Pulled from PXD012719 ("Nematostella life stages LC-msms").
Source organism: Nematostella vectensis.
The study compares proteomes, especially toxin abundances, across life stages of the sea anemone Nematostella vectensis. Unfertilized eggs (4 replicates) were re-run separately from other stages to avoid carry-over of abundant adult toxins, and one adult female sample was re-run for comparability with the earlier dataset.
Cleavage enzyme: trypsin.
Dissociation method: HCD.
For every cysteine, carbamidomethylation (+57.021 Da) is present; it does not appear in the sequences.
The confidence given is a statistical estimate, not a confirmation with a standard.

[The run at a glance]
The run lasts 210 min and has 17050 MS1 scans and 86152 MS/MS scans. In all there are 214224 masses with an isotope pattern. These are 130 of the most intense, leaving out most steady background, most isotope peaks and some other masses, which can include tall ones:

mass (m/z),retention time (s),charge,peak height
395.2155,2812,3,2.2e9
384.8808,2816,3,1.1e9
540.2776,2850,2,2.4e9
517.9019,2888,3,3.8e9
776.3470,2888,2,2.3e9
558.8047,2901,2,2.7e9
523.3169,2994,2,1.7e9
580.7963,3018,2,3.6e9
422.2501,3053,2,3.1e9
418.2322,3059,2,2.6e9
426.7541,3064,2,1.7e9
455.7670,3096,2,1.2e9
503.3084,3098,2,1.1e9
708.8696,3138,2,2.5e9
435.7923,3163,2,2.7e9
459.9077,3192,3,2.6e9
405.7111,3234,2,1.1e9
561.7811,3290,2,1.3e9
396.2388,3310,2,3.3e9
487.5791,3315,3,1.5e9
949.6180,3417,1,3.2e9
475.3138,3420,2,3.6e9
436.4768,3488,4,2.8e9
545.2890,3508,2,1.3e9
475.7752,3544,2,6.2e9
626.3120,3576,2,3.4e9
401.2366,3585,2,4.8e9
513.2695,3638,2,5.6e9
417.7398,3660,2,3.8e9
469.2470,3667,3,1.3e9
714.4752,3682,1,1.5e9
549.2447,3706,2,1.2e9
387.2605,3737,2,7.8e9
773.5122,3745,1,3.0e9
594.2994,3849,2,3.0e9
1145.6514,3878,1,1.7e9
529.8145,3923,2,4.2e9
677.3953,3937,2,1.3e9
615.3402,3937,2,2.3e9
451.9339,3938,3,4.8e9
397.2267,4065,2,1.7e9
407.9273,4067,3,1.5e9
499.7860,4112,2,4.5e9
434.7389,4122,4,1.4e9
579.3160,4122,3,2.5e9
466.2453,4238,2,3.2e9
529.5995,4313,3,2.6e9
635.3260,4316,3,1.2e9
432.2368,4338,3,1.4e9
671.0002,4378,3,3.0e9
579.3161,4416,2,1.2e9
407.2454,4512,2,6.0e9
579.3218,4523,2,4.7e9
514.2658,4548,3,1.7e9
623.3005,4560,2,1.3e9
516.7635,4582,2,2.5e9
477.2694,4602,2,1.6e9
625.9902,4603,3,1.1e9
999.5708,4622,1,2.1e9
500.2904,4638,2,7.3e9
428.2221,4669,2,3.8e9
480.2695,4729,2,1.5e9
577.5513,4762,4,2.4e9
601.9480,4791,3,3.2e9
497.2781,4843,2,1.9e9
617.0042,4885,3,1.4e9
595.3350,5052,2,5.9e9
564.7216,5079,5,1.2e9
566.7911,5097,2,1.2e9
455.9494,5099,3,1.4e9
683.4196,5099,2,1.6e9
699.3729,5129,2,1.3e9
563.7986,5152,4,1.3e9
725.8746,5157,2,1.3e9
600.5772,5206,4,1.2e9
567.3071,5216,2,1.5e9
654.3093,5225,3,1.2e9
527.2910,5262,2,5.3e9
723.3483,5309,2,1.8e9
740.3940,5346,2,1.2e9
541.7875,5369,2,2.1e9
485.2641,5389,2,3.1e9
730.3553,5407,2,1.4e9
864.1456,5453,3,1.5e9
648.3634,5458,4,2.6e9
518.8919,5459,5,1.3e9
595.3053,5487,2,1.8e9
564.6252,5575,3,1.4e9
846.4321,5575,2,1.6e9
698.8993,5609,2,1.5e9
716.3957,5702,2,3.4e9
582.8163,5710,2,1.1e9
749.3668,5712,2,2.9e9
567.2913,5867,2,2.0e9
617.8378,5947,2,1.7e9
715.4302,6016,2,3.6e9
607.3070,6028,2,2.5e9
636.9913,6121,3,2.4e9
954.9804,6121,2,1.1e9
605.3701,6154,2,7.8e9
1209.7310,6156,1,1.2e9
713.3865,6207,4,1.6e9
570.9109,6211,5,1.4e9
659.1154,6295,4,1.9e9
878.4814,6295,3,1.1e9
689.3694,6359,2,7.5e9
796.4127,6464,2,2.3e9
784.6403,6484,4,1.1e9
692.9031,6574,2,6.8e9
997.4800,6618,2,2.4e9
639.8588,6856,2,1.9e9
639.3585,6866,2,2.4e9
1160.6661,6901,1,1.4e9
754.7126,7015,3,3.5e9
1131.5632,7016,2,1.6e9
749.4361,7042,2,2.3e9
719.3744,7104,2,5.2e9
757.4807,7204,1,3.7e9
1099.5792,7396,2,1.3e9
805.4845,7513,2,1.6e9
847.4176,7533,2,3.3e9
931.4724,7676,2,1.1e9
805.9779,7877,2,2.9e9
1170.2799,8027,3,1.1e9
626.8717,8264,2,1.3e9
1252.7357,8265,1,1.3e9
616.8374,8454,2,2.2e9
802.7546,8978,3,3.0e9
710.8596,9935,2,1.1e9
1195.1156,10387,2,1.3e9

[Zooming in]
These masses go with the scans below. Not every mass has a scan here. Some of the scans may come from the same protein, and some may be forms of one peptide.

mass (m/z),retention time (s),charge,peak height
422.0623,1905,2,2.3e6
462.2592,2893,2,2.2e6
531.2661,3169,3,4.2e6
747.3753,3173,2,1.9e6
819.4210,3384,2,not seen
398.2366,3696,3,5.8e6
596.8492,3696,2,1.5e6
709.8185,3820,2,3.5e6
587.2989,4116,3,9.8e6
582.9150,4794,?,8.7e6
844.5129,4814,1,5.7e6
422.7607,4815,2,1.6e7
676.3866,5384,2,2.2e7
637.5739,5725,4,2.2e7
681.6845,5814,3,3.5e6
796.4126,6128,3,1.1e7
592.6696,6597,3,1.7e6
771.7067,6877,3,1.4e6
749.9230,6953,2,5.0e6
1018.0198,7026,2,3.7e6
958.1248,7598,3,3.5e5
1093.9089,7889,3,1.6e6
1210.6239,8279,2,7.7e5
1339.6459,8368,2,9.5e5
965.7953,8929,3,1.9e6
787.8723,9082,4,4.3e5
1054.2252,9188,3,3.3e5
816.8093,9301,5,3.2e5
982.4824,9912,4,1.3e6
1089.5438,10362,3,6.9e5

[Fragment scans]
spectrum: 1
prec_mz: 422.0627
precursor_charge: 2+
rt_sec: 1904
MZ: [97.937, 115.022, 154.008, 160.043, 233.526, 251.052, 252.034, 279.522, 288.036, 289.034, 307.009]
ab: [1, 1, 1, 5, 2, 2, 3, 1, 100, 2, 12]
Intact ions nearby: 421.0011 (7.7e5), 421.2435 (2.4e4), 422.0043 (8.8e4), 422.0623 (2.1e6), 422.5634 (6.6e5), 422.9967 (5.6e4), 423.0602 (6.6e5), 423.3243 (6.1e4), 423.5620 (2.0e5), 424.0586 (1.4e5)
Proposed sequence: unassigned

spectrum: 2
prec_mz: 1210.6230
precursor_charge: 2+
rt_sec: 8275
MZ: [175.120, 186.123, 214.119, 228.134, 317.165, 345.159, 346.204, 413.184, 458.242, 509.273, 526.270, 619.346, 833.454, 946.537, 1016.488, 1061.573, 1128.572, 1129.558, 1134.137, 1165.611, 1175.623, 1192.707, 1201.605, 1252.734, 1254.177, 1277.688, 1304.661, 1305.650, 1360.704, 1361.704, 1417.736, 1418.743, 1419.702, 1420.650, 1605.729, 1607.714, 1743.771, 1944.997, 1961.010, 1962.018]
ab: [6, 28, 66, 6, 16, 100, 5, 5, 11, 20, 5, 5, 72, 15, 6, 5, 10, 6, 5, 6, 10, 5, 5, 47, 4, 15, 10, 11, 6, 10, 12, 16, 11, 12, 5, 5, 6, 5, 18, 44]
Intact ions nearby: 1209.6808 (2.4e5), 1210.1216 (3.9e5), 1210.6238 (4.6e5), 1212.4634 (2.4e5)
Proposed sequence: NVMIPMTTILENDIPNIYQAK at M+2
Assignment confidence: 0.98
Other candidates: nothing close
Protein: Rho GTPase-activating protein 44 (NEMVEDRAFT_v1g159777, A7RKJ0)
Fragment ions: 345.159 -> b3+ | 833.454 -> y7+ | 214.119 -> b2+ | 1962.018 -> y17+ isotope | 186.123 -> a2+ | 509.273 -> y4+ | 1961.010 -> y17+ | 317.165 -> a3+ | 1418.743 -> y12+ isotope | 946.537 -> y8+ | 1417.736 -> y12+ | 458.242 -> b4+ | 1175.623 -> y10+ | 1304.661 -> y11+ | 228.134 -> internal-NI | 1061.573 -> y9+ | 346.204 -> y3+

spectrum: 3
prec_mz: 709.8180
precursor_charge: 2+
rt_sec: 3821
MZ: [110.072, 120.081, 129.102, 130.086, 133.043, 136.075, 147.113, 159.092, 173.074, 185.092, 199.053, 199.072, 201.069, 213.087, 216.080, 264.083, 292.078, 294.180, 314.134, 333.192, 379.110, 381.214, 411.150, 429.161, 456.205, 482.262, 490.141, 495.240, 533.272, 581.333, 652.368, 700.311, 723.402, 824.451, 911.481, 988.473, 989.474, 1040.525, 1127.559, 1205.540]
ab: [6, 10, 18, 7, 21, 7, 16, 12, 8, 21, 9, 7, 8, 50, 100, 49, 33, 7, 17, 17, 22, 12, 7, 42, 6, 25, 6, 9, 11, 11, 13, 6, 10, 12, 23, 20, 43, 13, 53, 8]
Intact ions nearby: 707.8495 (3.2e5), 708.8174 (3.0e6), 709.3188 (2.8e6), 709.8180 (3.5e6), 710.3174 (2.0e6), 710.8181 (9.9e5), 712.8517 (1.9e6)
Proposed sequence: CMSESTAAVTSFK
Assignment confidence: 0.99
Other candidates: nothing close
Protein: N-acetylgalactosamine kinase (NEMVEDRAFT_v1g197607, A7RIH5)
Fragment ions: 1127.559 -> y11+ | 264.083 -> a2+ | 292.078 -> b2+ | 482.262 -> y4+ | 911.481 -> y9+ | 379.110 -> b3+ | 133.043 -> a1+ | 129.102 -> y1-H2O+ | 147.113 -> y1+ | 1040.525 -> y10+ | 652.368 -> y6+ | 824.451 -> y8+ | 381.214 -> y3+ | 581.333 -> y5+ | 723.402 -> y7+ | 120.081 -> imm. F | 130.086 -> y1-NH3+ | 294.180 -> y2+ | 490.141 -> b4-H2O+

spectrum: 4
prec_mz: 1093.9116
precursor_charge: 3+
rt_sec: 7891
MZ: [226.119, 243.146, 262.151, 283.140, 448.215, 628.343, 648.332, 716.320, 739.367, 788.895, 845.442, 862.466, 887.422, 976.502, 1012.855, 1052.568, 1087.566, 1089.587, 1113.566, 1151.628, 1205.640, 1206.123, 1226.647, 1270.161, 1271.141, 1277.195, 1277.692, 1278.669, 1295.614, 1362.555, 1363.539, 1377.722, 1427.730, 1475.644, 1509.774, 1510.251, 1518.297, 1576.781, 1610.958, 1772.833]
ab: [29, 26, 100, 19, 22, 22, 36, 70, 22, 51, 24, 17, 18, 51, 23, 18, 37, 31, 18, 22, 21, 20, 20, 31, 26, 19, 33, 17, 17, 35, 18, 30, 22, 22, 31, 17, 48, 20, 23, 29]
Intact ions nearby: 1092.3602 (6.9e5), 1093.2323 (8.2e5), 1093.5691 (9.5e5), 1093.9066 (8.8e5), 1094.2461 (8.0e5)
Proposed sequence: KNPNATLEALVQLISEENSHINTLSIADSR at M+2
Assignment confidence: 0.90
Other candidates: nothing close
Protein: Uncharacterized protein (NEMVEDRAFT_v1g81393, A7RHG4)
Fragment ions: 262.151 -> y2+ | 976.502 -> y9+ | 1518.297 -> y28++ | 1087.566 -> parent-NH3+++ | 648.332 -> y6+ | 1089.587 -> y10+ | 1509.774 -> y28-NH3++ | 1270.161 -> y23++ | 1772.833 -> y16+ | 226.119 -> b2-NH3+ | 243.146 -> b2+ | 845.442 -> y8-NH3+ | 448.215 -> y4+ | 1427.730 -> y13+ | 1151.628 -> b11+ | 1205.640 -> y22++ | 1226.647 -> y11+ | 283.140 -> internal-PNA | 1052.568 -> b10+ | 1113.566 -> y20++ | 862.466 -> y8+

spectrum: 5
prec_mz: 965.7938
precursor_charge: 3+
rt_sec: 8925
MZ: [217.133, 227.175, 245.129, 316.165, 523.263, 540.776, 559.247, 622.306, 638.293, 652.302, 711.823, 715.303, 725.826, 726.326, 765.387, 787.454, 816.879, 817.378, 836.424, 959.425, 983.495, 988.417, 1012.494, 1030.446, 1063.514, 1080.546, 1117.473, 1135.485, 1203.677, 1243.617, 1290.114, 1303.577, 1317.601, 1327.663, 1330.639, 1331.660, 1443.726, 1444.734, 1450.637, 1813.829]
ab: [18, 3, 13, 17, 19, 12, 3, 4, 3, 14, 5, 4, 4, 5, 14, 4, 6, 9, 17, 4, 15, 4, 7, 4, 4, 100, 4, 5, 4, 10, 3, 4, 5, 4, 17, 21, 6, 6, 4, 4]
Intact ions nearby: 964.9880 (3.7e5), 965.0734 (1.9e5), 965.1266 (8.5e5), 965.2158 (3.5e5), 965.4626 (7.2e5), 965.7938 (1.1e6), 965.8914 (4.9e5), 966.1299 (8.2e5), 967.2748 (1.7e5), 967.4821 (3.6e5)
Proposed sequence: unidentified

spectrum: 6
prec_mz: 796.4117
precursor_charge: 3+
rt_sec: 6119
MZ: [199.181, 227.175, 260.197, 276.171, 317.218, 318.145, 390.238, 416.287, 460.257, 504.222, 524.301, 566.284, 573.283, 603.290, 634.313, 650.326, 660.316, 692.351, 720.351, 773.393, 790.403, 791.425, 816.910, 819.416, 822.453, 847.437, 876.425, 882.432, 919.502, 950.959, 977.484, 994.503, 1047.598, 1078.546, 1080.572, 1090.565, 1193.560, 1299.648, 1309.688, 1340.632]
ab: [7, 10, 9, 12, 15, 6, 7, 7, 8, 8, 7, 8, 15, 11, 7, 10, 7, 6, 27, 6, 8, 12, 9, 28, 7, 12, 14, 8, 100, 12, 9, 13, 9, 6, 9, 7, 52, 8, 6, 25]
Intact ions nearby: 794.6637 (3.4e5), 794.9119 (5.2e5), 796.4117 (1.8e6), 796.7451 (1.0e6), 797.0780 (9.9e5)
Proposed sequence: RGEVMFVGTTDFKPGYWVGIK
Assignment confidence: 0.99
Other candidates: nothing close
Protein: CAP-Gly domain-containing protein (NEMVEDRAFT_v1g186704, A7S7S7)
Fragment ions: 919.502 -> y8+ | 1193.560 -> b11+ | 819.416 -> b7+ | 720.351 -> b6+ | 1340.632 -> b12+ | 317.218 -> y3+ | 573.283 -> b5+ | 276.171 -> internal-FK | 791.425 -> a7+ | 603.290 -> internal-PGYWV | 1047.598 -> y9+ | 977.484 -> b9+ | 260.197 -> y2+ | 504.222 -> internal-PGYW | 460.257 -> y8++ | 790.403 -> parent-H2O+++ | 524.301 -> y9++ | 660.316 -> internal-PGYWVG | 822.453 -> y7+ | 416.287 -> y4+ | 318.145 -> internal-PGY | 1078.546 -> b10+ | 1309.688 -> y11+ | 692.351 -> a6+

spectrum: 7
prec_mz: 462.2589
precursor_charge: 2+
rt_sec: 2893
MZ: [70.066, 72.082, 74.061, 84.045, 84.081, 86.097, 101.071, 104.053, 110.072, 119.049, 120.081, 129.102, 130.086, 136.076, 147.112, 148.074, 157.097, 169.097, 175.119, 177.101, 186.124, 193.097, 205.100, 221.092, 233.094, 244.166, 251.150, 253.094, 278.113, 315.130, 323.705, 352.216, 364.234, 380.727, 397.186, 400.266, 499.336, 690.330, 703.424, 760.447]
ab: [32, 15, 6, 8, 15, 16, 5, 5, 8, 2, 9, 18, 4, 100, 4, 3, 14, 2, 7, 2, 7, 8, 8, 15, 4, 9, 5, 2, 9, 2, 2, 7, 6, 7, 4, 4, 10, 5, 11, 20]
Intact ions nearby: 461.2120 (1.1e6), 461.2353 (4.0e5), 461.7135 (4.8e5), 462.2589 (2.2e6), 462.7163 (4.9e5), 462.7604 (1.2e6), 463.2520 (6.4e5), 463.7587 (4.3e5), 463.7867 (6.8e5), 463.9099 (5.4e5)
Proposed sequence: YGGFVRPK
Assignment confidence: 0.99
Other candidates: nothing close
Protein: CAP-Gly domain-containing protein (NEMVEDRAFT_v1g186704, A7S7S7)
Fragment ions: 136.076 -> imm. Y | 70.066 -> imm. P | 760.447 -> y7+ | 129.102 -> y1-H2O+ | 221.092 -> b2+ | 72.082 -> imm. V | 84.081 -> imm. K-NH3 | 703.424 -> y6+ | 499.336 -> y4+ | 244.166 -> y2+ | 278.113 -> b3+ | 120.081 -> imm. F | 193.097 -> a2+ | 380.727 -> y7++ | 352.216 -> y6++ | 400.266 -> y3+ | 130.086 -> y1-NH3+ | 147.112 -> y1+ | 323.705 -> y5++

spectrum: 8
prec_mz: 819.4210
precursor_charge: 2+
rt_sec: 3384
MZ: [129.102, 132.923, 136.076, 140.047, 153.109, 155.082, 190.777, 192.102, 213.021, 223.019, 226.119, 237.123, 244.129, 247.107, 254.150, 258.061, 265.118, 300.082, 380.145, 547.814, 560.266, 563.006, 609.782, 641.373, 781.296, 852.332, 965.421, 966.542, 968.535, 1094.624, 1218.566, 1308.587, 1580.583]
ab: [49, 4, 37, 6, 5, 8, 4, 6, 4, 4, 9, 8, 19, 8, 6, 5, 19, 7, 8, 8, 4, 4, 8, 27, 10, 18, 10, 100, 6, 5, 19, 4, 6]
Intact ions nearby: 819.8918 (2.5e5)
Proposed sequence: YTYDKPVEGPVNVR at M+1
Assignment confidence: 0.90
Other candidates: nothing close
Protein: Complement component C3 (NvC3-1, B9X080)
Fragment ions: 966.542 -> y9+ | 136.076 -> imm. Y | 641.373 -> y6+ | 265.118 -> b2+ | 244.129 -> internal-DK | 155.082 -> internal-GP | 380.145 -> internal-TYD | 237.123 -> a2+ | 547.814 -> y10++ | 247.107 -> b2-H2O+ | 254.150 -> internal-GPV | 1094.624 -> y10+

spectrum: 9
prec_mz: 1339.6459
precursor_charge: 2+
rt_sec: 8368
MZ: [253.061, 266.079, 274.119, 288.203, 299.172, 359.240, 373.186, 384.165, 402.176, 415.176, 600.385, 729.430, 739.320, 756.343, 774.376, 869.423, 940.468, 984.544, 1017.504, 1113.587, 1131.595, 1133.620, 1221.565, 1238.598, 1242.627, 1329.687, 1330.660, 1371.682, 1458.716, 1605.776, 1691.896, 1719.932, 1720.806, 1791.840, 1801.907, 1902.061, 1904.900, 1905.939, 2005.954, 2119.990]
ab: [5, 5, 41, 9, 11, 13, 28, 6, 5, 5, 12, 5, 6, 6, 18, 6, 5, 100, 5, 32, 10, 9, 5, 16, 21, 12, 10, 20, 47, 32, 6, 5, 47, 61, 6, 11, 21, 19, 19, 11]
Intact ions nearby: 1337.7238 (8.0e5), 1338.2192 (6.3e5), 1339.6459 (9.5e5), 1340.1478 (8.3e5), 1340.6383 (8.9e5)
Proposed sequence: SWVWNTLADFSEEEPSAEQLAIR
Assignment confidence: 0.99
Other candidates: nothing close
Protein: RanBD1 domain-containing protein (NEMVEDRAFT_v1g74441, A7SEF5)
Fragment ions: 984.544 -> y9+ | 1791.840 -> y16+ | 1720.806 -> y15+ | 1458.716 -> y13+ | 274.119 -> b2+ | 1113.587 -> y10+ | 1605.776 -> y14+ | 373.186 -> b3+ | 1242.627 -> y11+ | 1904.900 -> y17+ | 1371.682 -> y12+ | 2005.954 -> y18+ | 359.240 -> y3+ | 600.385 -> y5+ | 2119.990 -> y19+ | 1330.660 -> parent-H2O++ | 288.203 -> y2+ | 869.423 -> b7-H2O+ | 756.343 -> b6-H2O+ | 384.165 -> internal-WNT-H2O | 940.468 -> b8-H2O+ | 402.176 -> internal-WNT | 729.430 -> y6+

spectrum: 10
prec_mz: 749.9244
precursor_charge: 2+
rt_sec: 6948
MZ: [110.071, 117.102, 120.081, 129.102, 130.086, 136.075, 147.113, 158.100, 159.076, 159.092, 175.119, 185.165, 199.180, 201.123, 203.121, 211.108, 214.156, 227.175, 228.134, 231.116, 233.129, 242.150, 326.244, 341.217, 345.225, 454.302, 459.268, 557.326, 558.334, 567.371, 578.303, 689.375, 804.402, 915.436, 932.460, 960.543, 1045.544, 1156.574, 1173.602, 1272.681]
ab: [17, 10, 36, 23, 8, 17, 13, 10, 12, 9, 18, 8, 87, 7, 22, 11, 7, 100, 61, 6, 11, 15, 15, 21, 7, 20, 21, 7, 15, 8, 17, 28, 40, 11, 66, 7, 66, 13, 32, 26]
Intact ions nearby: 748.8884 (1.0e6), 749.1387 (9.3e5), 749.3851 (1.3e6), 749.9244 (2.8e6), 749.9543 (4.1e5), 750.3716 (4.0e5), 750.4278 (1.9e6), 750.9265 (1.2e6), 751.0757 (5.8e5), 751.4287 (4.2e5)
Proposed sequence: LIVQLQDMVNGLR
Assignment confidence: 0.99
Other candidates: nothing close
Protein: Uncharacterized protein (NEMVEDRAFT_v1g81393, A7RHG4)
Fragment ions: 227.175 -> b2+ | 199.180 -> a2+ | 1045.544 -> y9+ | 932.460 -> y8+ | 228.134 -> internal-VQ | 804.402 -> y7+ | 1173.602 -> y10+ | 689.375 -> y6+ | 1272.681 -> y11+ | 203.121 -> internal-MV-CO | 459.268 -> y4+ | 341.217 -> internal-IVQ | 454.302 -> b4+ | 175.119 -> y1+ | 578.303 -> y10-H2O++ | 558.334 -> y5+ | 242.150 -> internal-QL | 326.244 -> b3+ | 1156.574 -> y10-NH3+ | 915.436 -> y8-NH3+ | 214.156 -> internal-QL-CO | 345.225 -> y3+ | 231.116 -> internal-MV

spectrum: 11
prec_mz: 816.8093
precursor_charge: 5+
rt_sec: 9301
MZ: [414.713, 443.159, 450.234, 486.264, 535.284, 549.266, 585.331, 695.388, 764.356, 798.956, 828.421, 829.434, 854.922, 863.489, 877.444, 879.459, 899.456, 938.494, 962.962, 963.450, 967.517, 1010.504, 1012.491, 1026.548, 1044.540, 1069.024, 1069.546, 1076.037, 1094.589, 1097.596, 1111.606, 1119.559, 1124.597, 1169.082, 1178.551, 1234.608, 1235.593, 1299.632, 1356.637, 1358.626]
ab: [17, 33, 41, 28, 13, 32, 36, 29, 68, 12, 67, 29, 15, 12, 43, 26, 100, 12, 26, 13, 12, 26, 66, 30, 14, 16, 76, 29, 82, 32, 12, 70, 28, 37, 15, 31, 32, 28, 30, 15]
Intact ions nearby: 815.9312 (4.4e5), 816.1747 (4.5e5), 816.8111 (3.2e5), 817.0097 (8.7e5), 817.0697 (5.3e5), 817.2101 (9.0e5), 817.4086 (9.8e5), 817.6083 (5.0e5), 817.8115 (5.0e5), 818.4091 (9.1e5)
Proposed sequence: RLSEVQDALGVSLDEMVTIVESTLHSEAYTKEELCK
Assignment confidence: 0.90
Other candidates: nothing close
Protein: N-acetylgalactosamine kinase (NEMVEDRAFT_v1g197607, A7RIH5)
Fragment ions: 899.456 -> b8+ | 1069.546 -> b10+ | 1119.559 -> y19++ | 828.421 -> b7+ | 1012.491 -> y17++ | 450.234 -> b8++ | 1169.082 -> y20++ | 585.331 -> b5+ | 549.266 -> y4+ | 1234.608 -> y21++ | 1356.637 -> y23++ | 695.388 -> b6-H2O+ | 486.264 -> b4+ | 962.962 -> y16++ | 414.713 -> b7++ | 1069.024 -> y18++ | 854.922 -> y14++ | 535.284 -> b10++

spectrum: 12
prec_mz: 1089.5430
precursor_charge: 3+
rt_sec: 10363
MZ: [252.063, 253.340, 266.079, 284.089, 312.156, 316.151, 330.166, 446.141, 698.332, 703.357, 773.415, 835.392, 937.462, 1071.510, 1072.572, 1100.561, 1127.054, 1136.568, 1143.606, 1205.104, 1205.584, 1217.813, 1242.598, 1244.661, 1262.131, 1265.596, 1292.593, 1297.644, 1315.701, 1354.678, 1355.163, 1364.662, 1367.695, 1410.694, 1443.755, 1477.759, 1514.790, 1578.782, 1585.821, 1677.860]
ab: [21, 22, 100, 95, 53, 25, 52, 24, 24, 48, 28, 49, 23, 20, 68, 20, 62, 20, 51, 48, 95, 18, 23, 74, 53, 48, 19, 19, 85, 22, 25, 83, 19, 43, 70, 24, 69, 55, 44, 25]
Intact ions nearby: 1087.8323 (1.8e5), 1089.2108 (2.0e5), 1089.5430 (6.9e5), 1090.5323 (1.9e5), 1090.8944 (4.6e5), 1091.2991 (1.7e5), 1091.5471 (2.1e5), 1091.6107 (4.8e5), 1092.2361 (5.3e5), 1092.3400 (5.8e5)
Proposed sequence: LSEVQDALGVSLDEMVTIVESTLHSEAYTK at M+2
Assignment confidence: 0.80
Other candidates: LSEVQ[Deamidated]DALGVSLDEMVTIVESTLHSEAYTK at M+1 - 0.10
The 1 Da shift has two readings: isotope or deamidation.
Protein: N-acetylgalactosamine kinase (NEMVEDRAFT_v1g197607, A7RIH5)
Fragment ions for the first candidate: 1364.662 -> y12+ | 1127.054 -> y20++ | 1578.782 -> y14+ | 312.156 -> b3-H2O+ | 330.166 -> b3+ | 835.392 -> y7+ | 1265.596 -> y11+ | 1205.104 -> y22++ | 1677.860 -> y15+ | 316.151 -> internal-SEV | 1477.759 -> y13+ | 698.332 -> y6+ | 1354.678 -> y25++ | 1136.568 -> y10+

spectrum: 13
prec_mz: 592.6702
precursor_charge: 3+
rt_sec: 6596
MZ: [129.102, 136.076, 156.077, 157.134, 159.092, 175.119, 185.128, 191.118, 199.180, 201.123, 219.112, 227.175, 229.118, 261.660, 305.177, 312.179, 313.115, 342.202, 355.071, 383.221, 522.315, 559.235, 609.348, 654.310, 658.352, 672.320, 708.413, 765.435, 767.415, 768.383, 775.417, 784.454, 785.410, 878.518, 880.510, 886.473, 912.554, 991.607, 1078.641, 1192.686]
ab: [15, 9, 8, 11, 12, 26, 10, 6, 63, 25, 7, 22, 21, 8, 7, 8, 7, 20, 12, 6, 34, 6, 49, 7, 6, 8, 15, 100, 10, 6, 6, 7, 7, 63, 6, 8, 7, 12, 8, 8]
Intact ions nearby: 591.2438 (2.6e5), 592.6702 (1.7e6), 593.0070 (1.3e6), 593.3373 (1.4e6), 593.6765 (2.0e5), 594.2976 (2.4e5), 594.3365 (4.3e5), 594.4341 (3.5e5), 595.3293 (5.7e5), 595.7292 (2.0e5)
Proposed sequence: ILDLENSLLGVSPIHR
Assignment confidence: 0.99
Other candidates: nothing close
Protein: PX domain-containing protein kinase-like protein (NEMVEDRAFT_v1g228135, A7RJF7)
Fragment ions: 765.435 -> y7+ | 199.180 -> a2+ | 878.518 -> y8+ | 609.348 -> y5+ | 522.315 -> y4+ | 175.119 -> y1+ | 201.123 -> internal-SL | 227.175 -> b2+ | 229.118 -> internal-LD | 342.202 -> b3+ | 708.413 -> y6+ | 991.607 -> y9+ | 261.660 -> y4++ | 312.179 -> y2+ | 1078.641 -> y10+ | 1192.686 -> y11+ | 305.177 -> y5++ | 785.410 -> b7+ | 775.417 -> y14++ | 768.383 -> b7-NH3+ | 383.221 -> y7++

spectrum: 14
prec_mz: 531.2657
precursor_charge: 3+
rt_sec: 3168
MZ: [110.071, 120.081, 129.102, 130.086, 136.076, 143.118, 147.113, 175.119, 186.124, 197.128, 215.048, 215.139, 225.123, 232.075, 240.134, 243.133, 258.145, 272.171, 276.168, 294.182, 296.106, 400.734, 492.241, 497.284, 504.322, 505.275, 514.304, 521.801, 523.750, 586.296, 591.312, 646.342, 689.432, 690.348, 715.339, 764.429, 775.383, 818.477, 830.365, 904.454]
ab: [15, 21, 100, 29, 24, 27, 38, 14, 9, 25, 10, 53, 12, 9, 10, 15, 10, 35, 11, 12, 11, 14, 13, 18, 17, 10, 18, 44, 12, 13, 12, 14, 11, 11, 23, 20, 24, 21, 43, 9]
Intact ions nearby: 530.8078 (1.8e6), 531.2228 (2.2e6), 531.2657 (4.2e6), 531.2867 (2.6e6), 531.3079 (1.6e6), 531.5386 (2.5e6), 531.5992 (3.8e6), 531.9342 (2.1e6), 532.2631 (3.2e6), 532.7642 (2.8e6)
Proposed sequence: FKEVSPEEEELQK
Assignment confidence: 0.90
Other candidates: nothing close
Protein: CAP-Gly domain-containing protein (NEMVEDRAFT_v1g186704, A7S7S7)
Fragment ions: 129.102 -> y1-H2O+ | 147.113 -> y1+ | 130.086 -> y1-NH3+ | 775.383 -> y6+ | 120.081 -> imm. F | 646.342 -> y5+ | 492.241 -> y8-H2O++ | 591.312 -> b5+ | 276.168 -> b2+ | 258.145 -> y2-NH3+

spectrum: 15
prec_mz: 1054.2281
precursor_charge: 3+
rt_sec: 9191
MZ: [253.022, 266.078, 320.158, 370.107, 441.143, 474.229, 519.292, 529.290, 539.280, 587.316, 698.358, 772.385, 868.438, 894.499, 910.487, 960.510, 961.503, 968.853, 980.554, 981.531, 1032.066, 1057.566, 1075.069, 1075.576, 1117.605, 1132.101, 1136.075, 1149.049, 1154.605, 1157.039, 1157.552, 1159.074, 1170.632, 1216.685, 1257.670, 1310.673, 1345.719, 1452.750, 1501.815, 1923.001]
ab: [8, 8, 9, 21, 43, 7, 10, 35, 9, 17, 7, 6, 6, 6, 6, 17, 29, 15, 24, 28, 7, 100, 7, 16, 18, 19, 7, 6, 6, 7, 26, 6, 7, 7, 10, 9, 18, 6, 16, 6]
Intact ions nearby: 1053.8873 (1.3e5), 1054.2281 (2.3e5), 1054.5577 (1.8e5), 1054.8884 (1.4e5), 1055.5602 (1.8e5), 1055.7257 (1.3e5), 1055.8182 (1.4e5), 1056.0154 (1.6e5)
Proposed sequence: SGLPSVEDLLN[Deamidated]LPFFSSVSLPPTDKPQFK
Assignment confidence: 0.55
Other candidates: SGLPSVEDLLNLPFFSSVSLPPTDKPQFK at M+1 - 0.30
The 1 Da shift has two readings: isotope or deamidation.
Protein: PX domain-containing protein kinase-like protein (NEMVEDRAFT_v1g228135, A7RJF7)
Fragment ions for the first candidate: 1057.566 -> y9+ | 529.290 -> y9++ | 961.503 -> y17++ | 1132.101 -> y20++ | 960.510 -> y8+ | 519.292 -> y4+ | 1257.670 -> y11+ | 1310.673 -> y23++ | 539.280 -> internal-PPTDK | 1170.632 -> y10+

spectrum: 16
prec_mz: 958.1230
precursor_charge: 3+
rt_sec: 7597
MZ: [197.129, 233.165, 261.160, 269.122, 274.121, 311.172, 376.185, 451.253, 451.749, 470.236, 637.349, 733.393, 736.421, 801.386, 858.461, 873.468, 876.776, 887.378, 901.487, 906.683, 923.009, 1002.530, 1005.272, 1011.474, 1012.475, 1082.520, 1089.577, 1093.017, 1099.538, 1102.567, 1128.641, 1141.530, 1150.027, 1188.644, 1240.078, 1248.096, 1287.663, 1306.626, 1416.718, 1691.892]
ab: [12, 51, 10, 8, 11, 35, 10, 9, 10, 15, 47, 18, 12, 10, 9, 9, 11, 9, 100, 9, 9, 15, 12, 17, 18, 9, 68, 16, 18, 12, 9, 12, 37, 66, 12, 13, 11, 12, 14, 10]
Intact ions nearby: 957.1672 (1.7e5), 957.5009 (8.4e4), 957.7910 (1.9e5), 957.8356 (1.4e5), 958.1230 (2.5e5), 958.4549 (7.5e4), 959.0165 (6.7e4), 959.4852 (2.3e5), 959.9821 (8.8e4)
Proposed sequence: FLDPVNYSENFQENATQHVAMFLR at M+2
Assignment confidence: 0.90
Other candidates: nothing close
Protein: PX domain-containing protein kinase-like protein (NEMVEDRAFT_v1g228135, A7RJF7)
Fragment ions: 233.165 -> a2+ | 637.349 -> y5+ | 1150.027 -> y19++ | 311.172 -> internal-PVN | 1011.474 -> y17++ | 1093.017 -> y18++ | 1416.718 -> y12+ | 1248.096 -> y21++ | 1141.530 -> y19-NH3++ | 1102.567 -> y9+ | 736.421 -> y6+ | 1287.663 -> y11+ | 376.185 -> b3+ | 261.160 -> b2+ | 873.468 -> y7+

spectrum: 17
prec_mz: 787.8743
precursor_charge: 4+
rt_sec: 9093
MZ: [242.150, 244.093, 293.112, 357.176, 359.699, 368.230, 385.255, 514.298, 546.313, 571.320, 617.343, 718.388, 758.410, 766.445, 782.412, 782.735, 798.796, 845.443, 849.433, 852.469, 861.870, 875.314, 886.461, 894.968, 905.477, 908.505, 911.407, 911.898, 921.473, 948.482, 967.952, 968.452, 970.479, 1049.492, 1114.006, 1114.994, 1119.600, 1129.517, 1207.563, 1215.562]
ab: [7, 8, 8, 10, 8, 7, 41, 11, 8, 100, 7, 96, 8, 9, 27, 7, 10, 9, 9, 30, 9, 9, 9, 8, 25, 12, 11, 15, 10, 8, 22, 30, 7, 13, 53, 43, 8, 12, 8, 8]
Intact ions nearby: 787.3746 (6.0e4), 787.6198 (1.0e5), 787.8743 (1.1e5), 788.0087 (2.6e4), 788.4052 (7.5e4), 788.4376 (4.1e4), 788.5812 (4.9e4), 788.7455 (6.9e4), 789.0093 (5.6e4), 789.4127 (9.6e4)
Proposed sequence: IQDKESEDVYCFAHVLYEMAFGEPLR at M+2
Assignment confidence: 0.90
Other candidates: nothing close
Protein: PX domain-containing protein kinase-like protein (NEMVEDRAFT_v1g228135, A7RJF7)
Fragment ions: 571.320 -> y5+ | 718.388 -> y6+ | 1114.006 -> b18++ | 385.255 -> y3+ | 968.452 -> b16++ isotope | 967.952 -> b16++ | 1049.492 -> parent+++ | 911.407 -> b15++ | 514.298 -> y4+ | 357.176 -> b3+ | 861.870 -> b14++ | 359.699 -> y6++ | 293.112 -> internal-YE | 1207.563 -> b10+ | 244.093 -> internal-QD | 368.230 -> y3-NH3+ | 242.150 -> b2+

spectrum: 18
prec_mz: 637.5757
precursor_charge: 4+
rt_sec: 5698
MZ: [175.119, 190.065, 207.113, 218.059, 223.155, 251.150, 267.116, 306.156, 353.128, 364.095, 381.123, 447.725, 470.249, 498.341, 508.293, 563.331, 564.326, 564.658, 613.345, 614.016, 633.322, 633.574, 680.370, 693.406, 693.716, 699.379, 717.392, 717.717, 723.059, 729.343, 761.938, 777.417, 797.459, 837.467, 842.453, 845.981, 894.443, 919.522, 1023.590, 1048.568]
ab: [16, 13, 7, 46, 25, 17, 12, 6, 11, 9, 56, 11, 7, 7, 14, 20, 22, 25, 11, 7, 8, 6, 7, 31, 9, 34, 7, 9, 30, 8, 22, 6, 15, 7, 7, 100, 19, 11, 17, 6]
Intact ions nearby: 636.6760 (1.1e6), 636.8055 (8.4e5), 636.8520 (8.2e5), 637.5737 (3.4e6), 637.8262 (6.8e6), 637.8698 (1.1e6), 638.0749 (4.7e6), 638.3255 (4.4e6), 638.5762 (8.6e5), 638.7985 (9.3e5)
Proposed sequence: CGYAGSNFPAHIFPSMVGRPIIR
Assignment confidence: 0.99
Other candidates: nothing close
Protein: Uncharacterized protein (NEMVEDRAFT_v1g186733, A7S7W1)
Fragment ions: 845.981 -> y15++ | 381.123 -> b3+ | 218.059 -> b2+ | 699.379 -> y19+++ | 693.406 -> y12++ | 723.059 -> y20+++ | 564.658 -> y15+++ isotope | 223.155 -> internal-HI-CO | 564.326 -> y15+++ | 761.938 -> y13++ | 563.331 -> y10++ | 251.150 -> internal-HI | 175.119 -> y1+ | 797.459 -> y14++ | 508.293 -> y13+++ | 190.065 -> a2+ | 353.128 -> a3+ | 613.345 -> y16+++ | 919.522 -> y16++ | 633.322 -> parent-NH3++++ | 680.370 -> y18+++ | 498.341 -> y4+ | 837.467 -> y15-NH3++ | 633.574 -> parent-NH3++++ isotope | 777.417 -> y21+++ | 306.156 -> internal-PAH | 1048.568 -> y19++

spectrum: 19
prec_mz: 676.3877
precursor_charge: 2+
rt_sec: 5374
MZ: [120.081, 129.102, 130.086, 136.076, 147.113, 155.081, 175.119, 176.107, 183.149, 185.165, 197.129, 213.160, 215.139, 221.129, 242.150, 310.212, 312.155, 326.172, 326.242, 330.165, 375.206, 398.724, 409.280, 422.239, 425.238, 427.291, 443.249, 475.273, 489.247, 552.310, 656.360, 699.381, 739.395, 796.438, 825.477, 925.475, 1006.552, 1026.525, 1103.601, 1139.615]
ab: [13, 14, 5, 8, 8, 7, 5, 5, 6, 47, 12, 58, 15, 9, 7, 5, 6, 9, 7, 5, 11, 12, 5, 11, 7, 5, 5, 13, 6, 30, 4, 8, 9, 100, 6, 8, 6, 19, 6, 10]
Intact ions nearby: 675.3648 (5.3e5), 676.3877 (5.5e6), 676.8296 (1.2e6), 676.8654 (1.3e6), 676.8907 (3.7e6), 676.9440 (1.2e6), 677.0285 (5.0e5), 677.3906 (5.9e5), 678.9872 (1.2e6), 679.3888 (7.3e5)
Proposed sequence: VLLTEPPLNPMK
Assignment confidence: 0.99
Other candidates: nothing close
Protein: Uncharacterized protein (NEMVEDRAFT_v1g186733, A7S7W1)
Fragment ions: 796.438 -> y7+ | 213.160 -> b2+ | 185.165 -> a2+ | 1026.525 -> y9+ | 215.139 -> internal-LT | 129.102 -> y1-H2O+ | 398.724 -> y7++ | 197.129 -> internal-LT-H2O | 375.206 -> y3+ | 422.239 -> internal-PPLN | 1139.615 -> y10+ | 699.381 -> y6+ | 147.113 -> y1+ | 925.475 -> y8+ | 326.242 -> b3+ | 489.247 -> y4+ | 427.291 -> b4+ | 409.280 -> b4-H2O+ | 130.086 -> y1-NH3+

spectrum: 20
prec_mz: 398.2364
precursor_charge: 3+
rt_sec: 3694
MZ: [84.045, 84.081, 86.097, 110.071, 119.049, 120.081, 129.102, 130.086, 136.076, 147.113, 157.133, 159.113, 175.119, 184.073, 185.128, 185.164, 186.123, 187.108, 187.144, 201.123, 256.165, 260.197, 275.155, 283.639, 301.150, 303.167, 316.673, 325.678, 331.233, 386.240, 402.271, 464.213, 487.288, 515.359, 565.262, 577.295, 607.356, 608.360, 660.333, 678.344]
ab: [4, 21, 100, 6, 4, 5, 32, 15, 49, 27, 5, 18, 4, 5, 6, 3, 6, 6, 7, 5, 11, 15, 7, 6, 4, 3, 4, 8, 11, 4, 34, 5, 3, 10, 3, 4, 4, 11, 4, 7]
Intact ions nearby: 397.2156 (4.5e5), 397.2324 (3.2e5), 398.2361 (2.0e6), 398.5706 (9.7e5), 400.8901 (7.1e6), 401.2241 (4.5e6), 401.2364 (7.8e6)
Proposed sequence: YGKDITIAALK
Assignment confidence: 0.99
Other candidates: nothing close
Protein: CAP-Gly domain-containing protein (NEMVEDRAFT_v1g186704, A7S7S7)
Fragment ions: 86.097 -> imm. L/I | 136.076 -> imm. Y | 402.271 -> y4+ | 129.102 -> y1-H2O+ | 147.113 -> y1+ | 84.081 -> imm. K-NH3 | 260.197 -> y2+ | 130.086 -> y1-NH3+ | 331.233 -> y3+ | 256.165 -> internal-IAA | 515.359 -> y5+ | 678.344 -> b6+ | 185.128 -> internal-IA | 186.123 -> internal-GK | 464.213 -> b4+ | 157.133 -> internal-IA-CO | 301.150 -> internal-GKD | 577.295 -> b5+ | 660.333 -> b6-H2O+

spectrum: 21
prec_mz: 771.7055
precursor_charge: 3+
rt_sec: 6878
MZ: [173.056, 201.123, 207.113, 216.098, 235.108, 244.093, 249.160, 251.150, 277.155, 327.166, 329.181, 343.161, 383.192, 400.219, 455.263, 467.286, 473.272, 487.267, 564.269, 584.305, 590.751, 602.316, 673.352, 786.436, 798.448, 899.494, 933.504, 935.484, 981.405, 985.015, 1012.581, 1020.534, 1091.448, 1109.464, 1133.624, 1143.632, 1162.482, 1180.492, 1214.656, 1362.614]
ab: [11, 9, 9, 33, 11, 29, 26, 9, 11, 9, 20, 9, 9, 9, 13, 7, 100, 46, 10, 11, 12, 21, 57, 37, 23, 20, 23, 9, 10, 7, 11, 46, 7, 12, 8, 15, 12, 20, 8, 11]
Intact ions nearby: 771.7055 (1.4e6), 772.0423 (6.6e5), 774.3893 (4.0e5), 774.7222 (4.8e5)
Proposed sequence: YIGTEGGGMDQAISFLAEPGTAK
Assignment confidence: 0.99
Other candidates: nothing close
Protein: N-acetylgalactosamine kinase (NEMVEDRAFT_v1g197607, A7RIH5)
Fragment ions: 473.272 -> y5+ | 673.352 -> y7+ | 1020.534 -> y10+ | 786.436 -> y8+ | 216.098 -> internal-DQ-CO | 244.093 -> internal-DQ | 249.160 -> a2+ | 933.504 -> y9+ | 602.316 -> y6+ | 1180.492 -> b12+ | 455.263 -> y5-H2O+ | 1162.482 -> b12-H2O+ | 1109.464 -> b11+ | 1362.614 -> b14-H2O+ | 584.305 -> y6-H2O+ | 235.108 -> internal-SF | 277.155 -> b2+ | 981.405 -> b10+ | 564.269 -> b5+ | 327.166 -> internal-PGTA | 400.219 -> internal-QAIS | 201.123 -> y2-NH3+ | 207.113 -> internal-SF-CO | 1133.624 -> y11+ | 1091.448 -> b11-H2O+

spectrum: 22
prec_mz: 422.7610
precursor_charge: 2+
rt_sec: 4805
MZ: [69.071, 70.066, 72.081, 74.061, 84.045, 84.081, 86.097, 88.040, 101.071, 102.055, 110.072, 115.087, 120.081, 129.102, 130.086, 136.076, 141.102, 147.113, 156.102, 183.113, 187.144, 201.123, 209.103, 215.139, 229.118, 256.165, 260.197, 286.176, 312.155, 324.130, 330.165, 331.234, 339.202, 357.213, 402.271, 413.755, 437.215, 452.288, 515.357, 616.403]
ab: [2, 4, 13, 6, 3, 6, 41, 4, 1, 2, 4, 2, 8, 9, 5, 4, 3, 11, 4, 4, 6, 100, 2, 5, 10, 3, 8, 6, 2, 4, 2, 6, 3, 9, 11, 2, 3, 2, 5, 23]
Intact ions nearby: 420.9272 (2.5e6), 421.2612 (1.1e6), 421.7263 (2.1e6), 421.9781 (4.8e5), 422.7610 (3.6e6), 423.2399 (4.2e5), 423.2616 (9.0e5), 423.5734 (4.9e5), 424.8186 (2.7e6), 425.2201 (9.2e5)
Compared with scan 20, this peptide measures about 348.18 Da lighter. Shared peaks include scan 20's y1+, y2+, y3+, y4+ and y5+. Moved by the same mass: scan 20's b5+ to 229.118 (b2+ here), b6+ to 330.165 (b3+ here).
Proposed sequence: DITIAALK
Assignment confidence: 0.99
Other candidates: nothing close
Protein: CAP-Gly domain-containing protein (NEMVEDRAFT_v1g186704, A7S7S7)
Fragment ions: 201.123 -> a2+ | 86.097 -> imm. L/I | 616.403 -> y6+ | 402.271 -> y4+ | 147.113 -> y1+ | 229.118 -> b2+ | 357.213 -> internal-TIAA | 129.102 -> y1-H2O+ | 260.197 -> y2+ | 74.061 -> imm. T | 286.176 -> internal-TIA | 331.234 -> y3+ | 187.144 -> internal-IT-CO | 84.081 -> imm. K-NH3 | 515.357 -> y5+ | 215.139 -> internal-IT | 130.086 -> y1-NH3+ | 88.040 -> a1+ | 256.165 -> internal-IAA | 312.155 -> b3-H2O+ | 413.755 -> parent-H2O++ | 330.165 -> b3+

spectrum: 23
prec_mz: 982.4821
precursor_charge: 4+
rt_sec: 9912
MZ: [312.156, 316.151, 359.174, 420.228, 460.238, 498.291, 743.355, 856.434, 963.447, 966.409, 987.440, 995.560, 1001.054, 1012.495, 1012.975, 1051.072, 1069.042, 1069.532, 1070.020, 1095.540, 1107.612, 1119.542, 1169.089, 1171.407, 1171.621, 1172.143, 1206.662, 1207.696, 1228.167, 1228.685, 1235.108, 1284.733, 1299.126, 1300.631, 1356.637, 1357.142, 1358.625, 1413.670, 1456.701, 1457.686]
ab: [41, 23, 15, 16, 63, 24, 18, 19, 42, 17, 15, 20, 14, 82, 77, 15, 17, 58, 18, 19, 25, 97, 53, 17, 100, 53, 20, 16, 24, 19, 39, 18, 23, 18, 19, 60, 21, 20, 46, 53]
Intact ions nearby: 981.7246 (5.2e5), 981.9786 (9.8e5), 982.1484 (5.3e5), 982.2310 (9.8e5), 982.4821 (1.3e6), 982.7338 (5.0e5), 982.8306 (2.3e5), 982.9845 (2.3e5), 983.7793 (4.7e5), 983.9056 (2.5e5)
Proposed sequence: LSEVQDALGVSLDEMVTIVESTLHSEAYTKEELCK at M+3
Assignment confidence: 0.90
Other candidates: nothing close
Protein: N-acetylgalactosamine kinase (NEMVEDRAFT_v1g197607, A7RIH5)
Fragment ions: 1119.542 -> y19++ | 1012.495 -> y17++ | 1357.142 -> y23++ isotope | 1169.089 -> y20++ | 1456.701 -> b14+ | 312.156 -> b3-H2O+ | 316.151 -> internal-SEV | 1299.126 -> y22++ | 1356.637 -> y23++ | 856.434 -> b8+ | 743.355 -> b7+ | 1069.042 -> y18++ | 420.228 -> y3+

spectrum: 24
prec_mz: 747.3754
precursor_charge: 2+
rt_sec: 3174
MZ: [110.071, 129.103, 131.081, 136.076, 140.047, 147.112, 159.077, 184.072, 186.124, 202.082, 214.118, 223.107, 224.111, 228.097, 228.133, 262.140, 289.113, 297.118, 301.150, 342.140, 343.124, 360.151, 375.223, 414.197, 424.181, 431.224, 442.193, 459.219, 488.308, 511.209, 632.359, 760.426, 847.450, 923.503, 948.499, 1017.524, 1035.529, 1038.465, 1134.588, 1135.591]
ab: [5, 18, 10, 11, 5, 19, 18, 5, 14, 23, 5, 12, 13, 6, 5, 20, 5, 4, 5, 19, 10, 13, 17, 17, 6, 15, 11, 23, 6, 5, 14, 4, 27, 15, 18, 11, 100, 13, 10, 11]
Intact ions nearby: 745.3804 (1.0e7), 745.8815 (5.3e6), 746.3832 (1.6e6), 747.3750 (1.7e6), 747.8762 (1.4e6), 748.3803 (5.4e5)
Proposed sequence: no confident match

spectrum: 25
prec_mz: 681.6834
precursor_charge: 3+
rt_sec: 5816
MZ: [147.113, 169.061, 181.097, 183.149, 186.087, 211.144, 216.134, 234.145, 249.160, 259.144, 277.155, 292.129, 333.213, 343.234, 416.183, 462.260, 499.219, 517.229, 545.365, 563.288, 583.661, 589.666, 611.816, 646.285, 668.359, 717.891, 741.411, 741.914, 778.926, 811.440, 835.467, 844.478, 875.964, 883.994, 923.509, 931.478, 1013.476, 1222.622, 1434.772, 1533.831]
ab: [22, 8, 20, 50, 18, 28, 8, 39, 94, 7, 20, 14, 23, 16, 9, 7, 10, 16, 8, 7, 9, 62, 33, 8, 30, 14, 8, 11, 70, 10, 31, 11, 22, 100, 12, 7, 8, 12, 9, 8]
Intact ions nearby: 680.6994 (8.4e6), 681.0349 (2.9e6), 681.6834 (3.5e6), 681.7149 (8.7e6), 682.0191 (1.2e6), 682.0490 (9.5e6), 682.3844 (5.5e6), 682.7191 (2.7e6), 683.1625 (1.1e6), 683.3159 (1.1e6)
Proposed sequence: YQETAEYFRPGLPFPVK at M+1
Assignment confidence: 0.80
Other candidates: nothing close
Protein: Complement component C3 (NvC3-1, B9X080), if the peptide is right
Fragment ions: 147.113 -> y1+ | 875.964 -> y15++ | 343.234 -> y3+ | 292.129 -> b2+ | 811.440 -> y14++ | 931.478 -> y16-NH3++

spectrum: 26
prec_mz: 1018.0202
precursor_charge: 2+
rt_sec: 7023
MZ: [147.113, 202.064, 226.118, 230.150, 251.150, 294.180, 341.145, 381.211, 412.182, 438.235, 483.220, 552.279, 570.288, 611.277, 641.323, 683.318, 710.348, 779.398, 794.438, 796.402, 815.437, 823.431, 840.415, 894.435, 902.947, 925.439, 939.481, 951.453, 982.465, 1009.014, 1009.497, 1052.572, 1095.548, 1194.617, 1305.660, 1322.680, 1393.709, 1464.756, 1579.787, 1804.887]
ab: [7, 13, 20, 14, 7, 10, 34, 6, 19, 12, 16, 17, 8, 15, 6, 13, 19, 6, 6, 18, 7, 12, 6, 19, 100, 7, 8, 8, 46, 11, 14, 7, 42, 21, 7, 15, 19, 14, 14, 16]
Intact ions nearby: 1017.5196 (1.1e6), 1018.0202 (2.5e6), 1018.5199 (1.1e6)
Proposed sequence: TKPQDAAQVLGELMNGSFK at M+1
Assignment confidence: 0.99
Other candidates: nothing close
Protein: N-acetylgalactosamine kinase (NEMVEDRAFT_v1g197607, A7RIH5)
Fragment ions: 902.947 -> y17++ | 982.465 -> y9+ | 1095.548 -> y10+ | 341.145 -> internal-PQD | 1194.617 -> y11+ | 226.118 -> internal-PQ | 412.182 -> internal-PQDA | 1393.709 -> y13+ | 894.435 -> y17-NH3++ | 796.402 -> y7+ | 552.279 -> y5+ | 483.220 -> y9-NH3++ | 1804.887 -> y17+ | 1322.680 -> y12+ | 611.277 -> internal-PQDAAQ | 1579.787 -> y15+ | 230.150 -> b2+ | 1464.756 -> y14+ | 683.318 -> y6+ | 438.235 -> y4+ | 1009.014 -> parent-NH3++ | 294.180 -> y2+ | 939.481 -> b9+ | 570.288 -> b5+ | 1052.572 -> b10+ | 1305.660 -> y12-NH3+ | 147.113 -> y1+ | 925.439 -> y8+ | 381.211 -> y3+ | 641.323 -> b6+ | 840.415 -> b8+

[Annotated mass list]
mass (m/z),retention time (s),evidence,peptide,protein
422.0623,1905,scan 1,unknown,-
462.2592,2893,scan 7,YGGFVRPK,CAP-Gly domain-containing protein (A7S7S7)
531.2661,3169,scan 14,FKEVSPEEEELQK,CAP-Gly domain-containing protein (A7S7S7)
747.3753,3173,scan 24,unknown,-
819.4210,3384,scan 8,YTYDKPVEGPVNVR at M+1,NvC3-1
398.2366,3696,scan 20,YGKDITIAALK,CAP-Gly domain-containing protein (A7S7S7)
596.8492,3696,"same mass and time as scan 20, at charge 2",YGKDITIAALK,CAP-Gly domain-containing protein (A7S7S7)
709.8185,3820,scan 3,CMSESTAAVTSFK,N-acetylgalactosamine kinase (A7RIH5)
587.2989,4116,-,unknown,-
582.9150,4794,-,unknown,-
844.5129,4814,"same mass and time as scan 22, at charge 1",DITIAALK,CAP-Gly domain-containing protein (A7S7S7)
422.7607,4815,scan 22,DITIAALK,CAP-Gly domain-containing protein (A7S7S7)
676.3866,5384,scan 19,VLLTEPPLNPMK,Uncharacterized protein (A7S7W1)
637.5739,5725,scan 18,CGYAGSNFPAHIFPSMVGRPIIR,Uncharacterized protein (A7S7W1)
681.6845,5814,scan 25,YQETAEYFRPGLPFPVK at M+1 (uncertain),"NvC3-1, if the peptide is right"
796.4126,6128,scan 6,RGEVMFVGTTDFKPGYWVGIK,CAP-Gly domain-containing protein (A7S7S7)
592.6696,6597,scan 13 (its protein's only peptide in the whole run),ILDLENSLLGVSPIHR,PX domain-containing protein kinase-like protein (A7RJF7) (rests on one peptide)
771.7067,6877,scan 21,YIGTEGGGMDQAISFLAEPGTAK,N-acetylgalactosamine kinase (A7RIH5)
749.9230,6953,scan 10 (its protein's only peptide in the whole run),LIVQLQDMVNGLR,Uncharacterized protein (A7RHG4) (rests on one peptide)
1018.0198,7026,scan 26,TKPQDAAQVLGELMNGSFK at M+1,N-acetylgalactosamine kinase (A7RIH5)
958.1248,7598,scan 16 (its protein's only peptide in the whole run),FLDPVNYSENFQENATQHVAMFLR at M+2,PX domain-containing protein kinase-like protein (A7RJF7) (rests on one peptide)
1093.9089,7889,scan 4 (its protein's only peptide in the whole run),KNPNATLEALVQLISEENSHINTLSIADSR at M+2,Uncharacterized protein (A7RHG4) (rests on one peptide)
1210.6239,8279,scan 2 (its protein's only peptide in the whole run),NVMIPMTTILENDIPNIYQAK at M+2,Rho GTPase-activating protein 44 (A7RKJ0) (rests on one peptide)
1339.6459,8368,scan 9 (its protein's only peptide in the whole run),SWVWNTLADFSEEEPSAEQLAIR,RanBD1 domain-containing protein (A7SEF5) (rests on one peptide)
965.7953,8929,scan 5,unknown,-
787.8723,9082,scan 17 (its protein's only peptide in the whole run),IQDKESEDVYCFAHVLYEMAFGEPLR at M+2,PX domain-containing protein kinase-like protein (A7RJF7) (rests on one peptide)
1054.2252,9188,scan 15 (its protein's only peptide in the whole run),SGLPSVEDLLN[Deamidated]LPFFSSVSLPPTDKPQFK (uncertain),PX domain-containing protein kinase-like protein (A7RJF7) (rests on one peptide)
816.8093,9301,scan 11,RLSEVQDALGVSLDEMVTIVESTLHSEAYTKEELCK,N-acetylgalactosamine kinase (A7RIH5)
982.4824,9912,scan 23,LSEVQDALGVSLDEMVTIVESTLHSEAYTKEELCK at M+3,N-acetylgalactosamine kinase (A7RIH5)
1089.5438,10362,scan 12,LSEVQDALGVSLDEMVTIVESTLHSEAYTK at M+2 (uncertain),N-acetylgalactosamine kinase (A7RIH5)

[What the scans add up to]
- Scans 3, 11, 12, 21, 23 and 26: 6 peptides of N-acetylgalactosamine kinase (NEMVEDRAFT_v1g197607, A7RIH5). These scans cover residues 172-194, 260-295, 308-320 and 344-362 of its 451 residues.
- Scans 4 and 10: 2 peptides of Uncharacterized protein (NEMVEDRAFT_v1g81393, A7RHG4). These scans cover residues 110-139 and 278-290 of its 320 residues.
- Scans 6, 7, 14, 20 and 22: 5 peptides of CAP-Gly domain-containing protein (NEMVEDRAFT_v1g186704, A7S7S7). These scans cover residues 27-37, 133-145, 175-195 and 219-226 of its 246 residues.
- Scans 13, 15, 16 and 17: 4 peptides of PX domain-containing protein kinase-like protein (NEMVEDRAFT_v1g228135, A7RJF7). These scans cover residues 114-137, 301-316, 325-350 and 381-409 of its 523 residues.
- Scans 18 and 19: 2 peptides of Uncharacterized protein (NEMVEDRAFT_v1g186733, A7S7W1). These scans cover residues 20-42 and 107-118 of its 394 residues.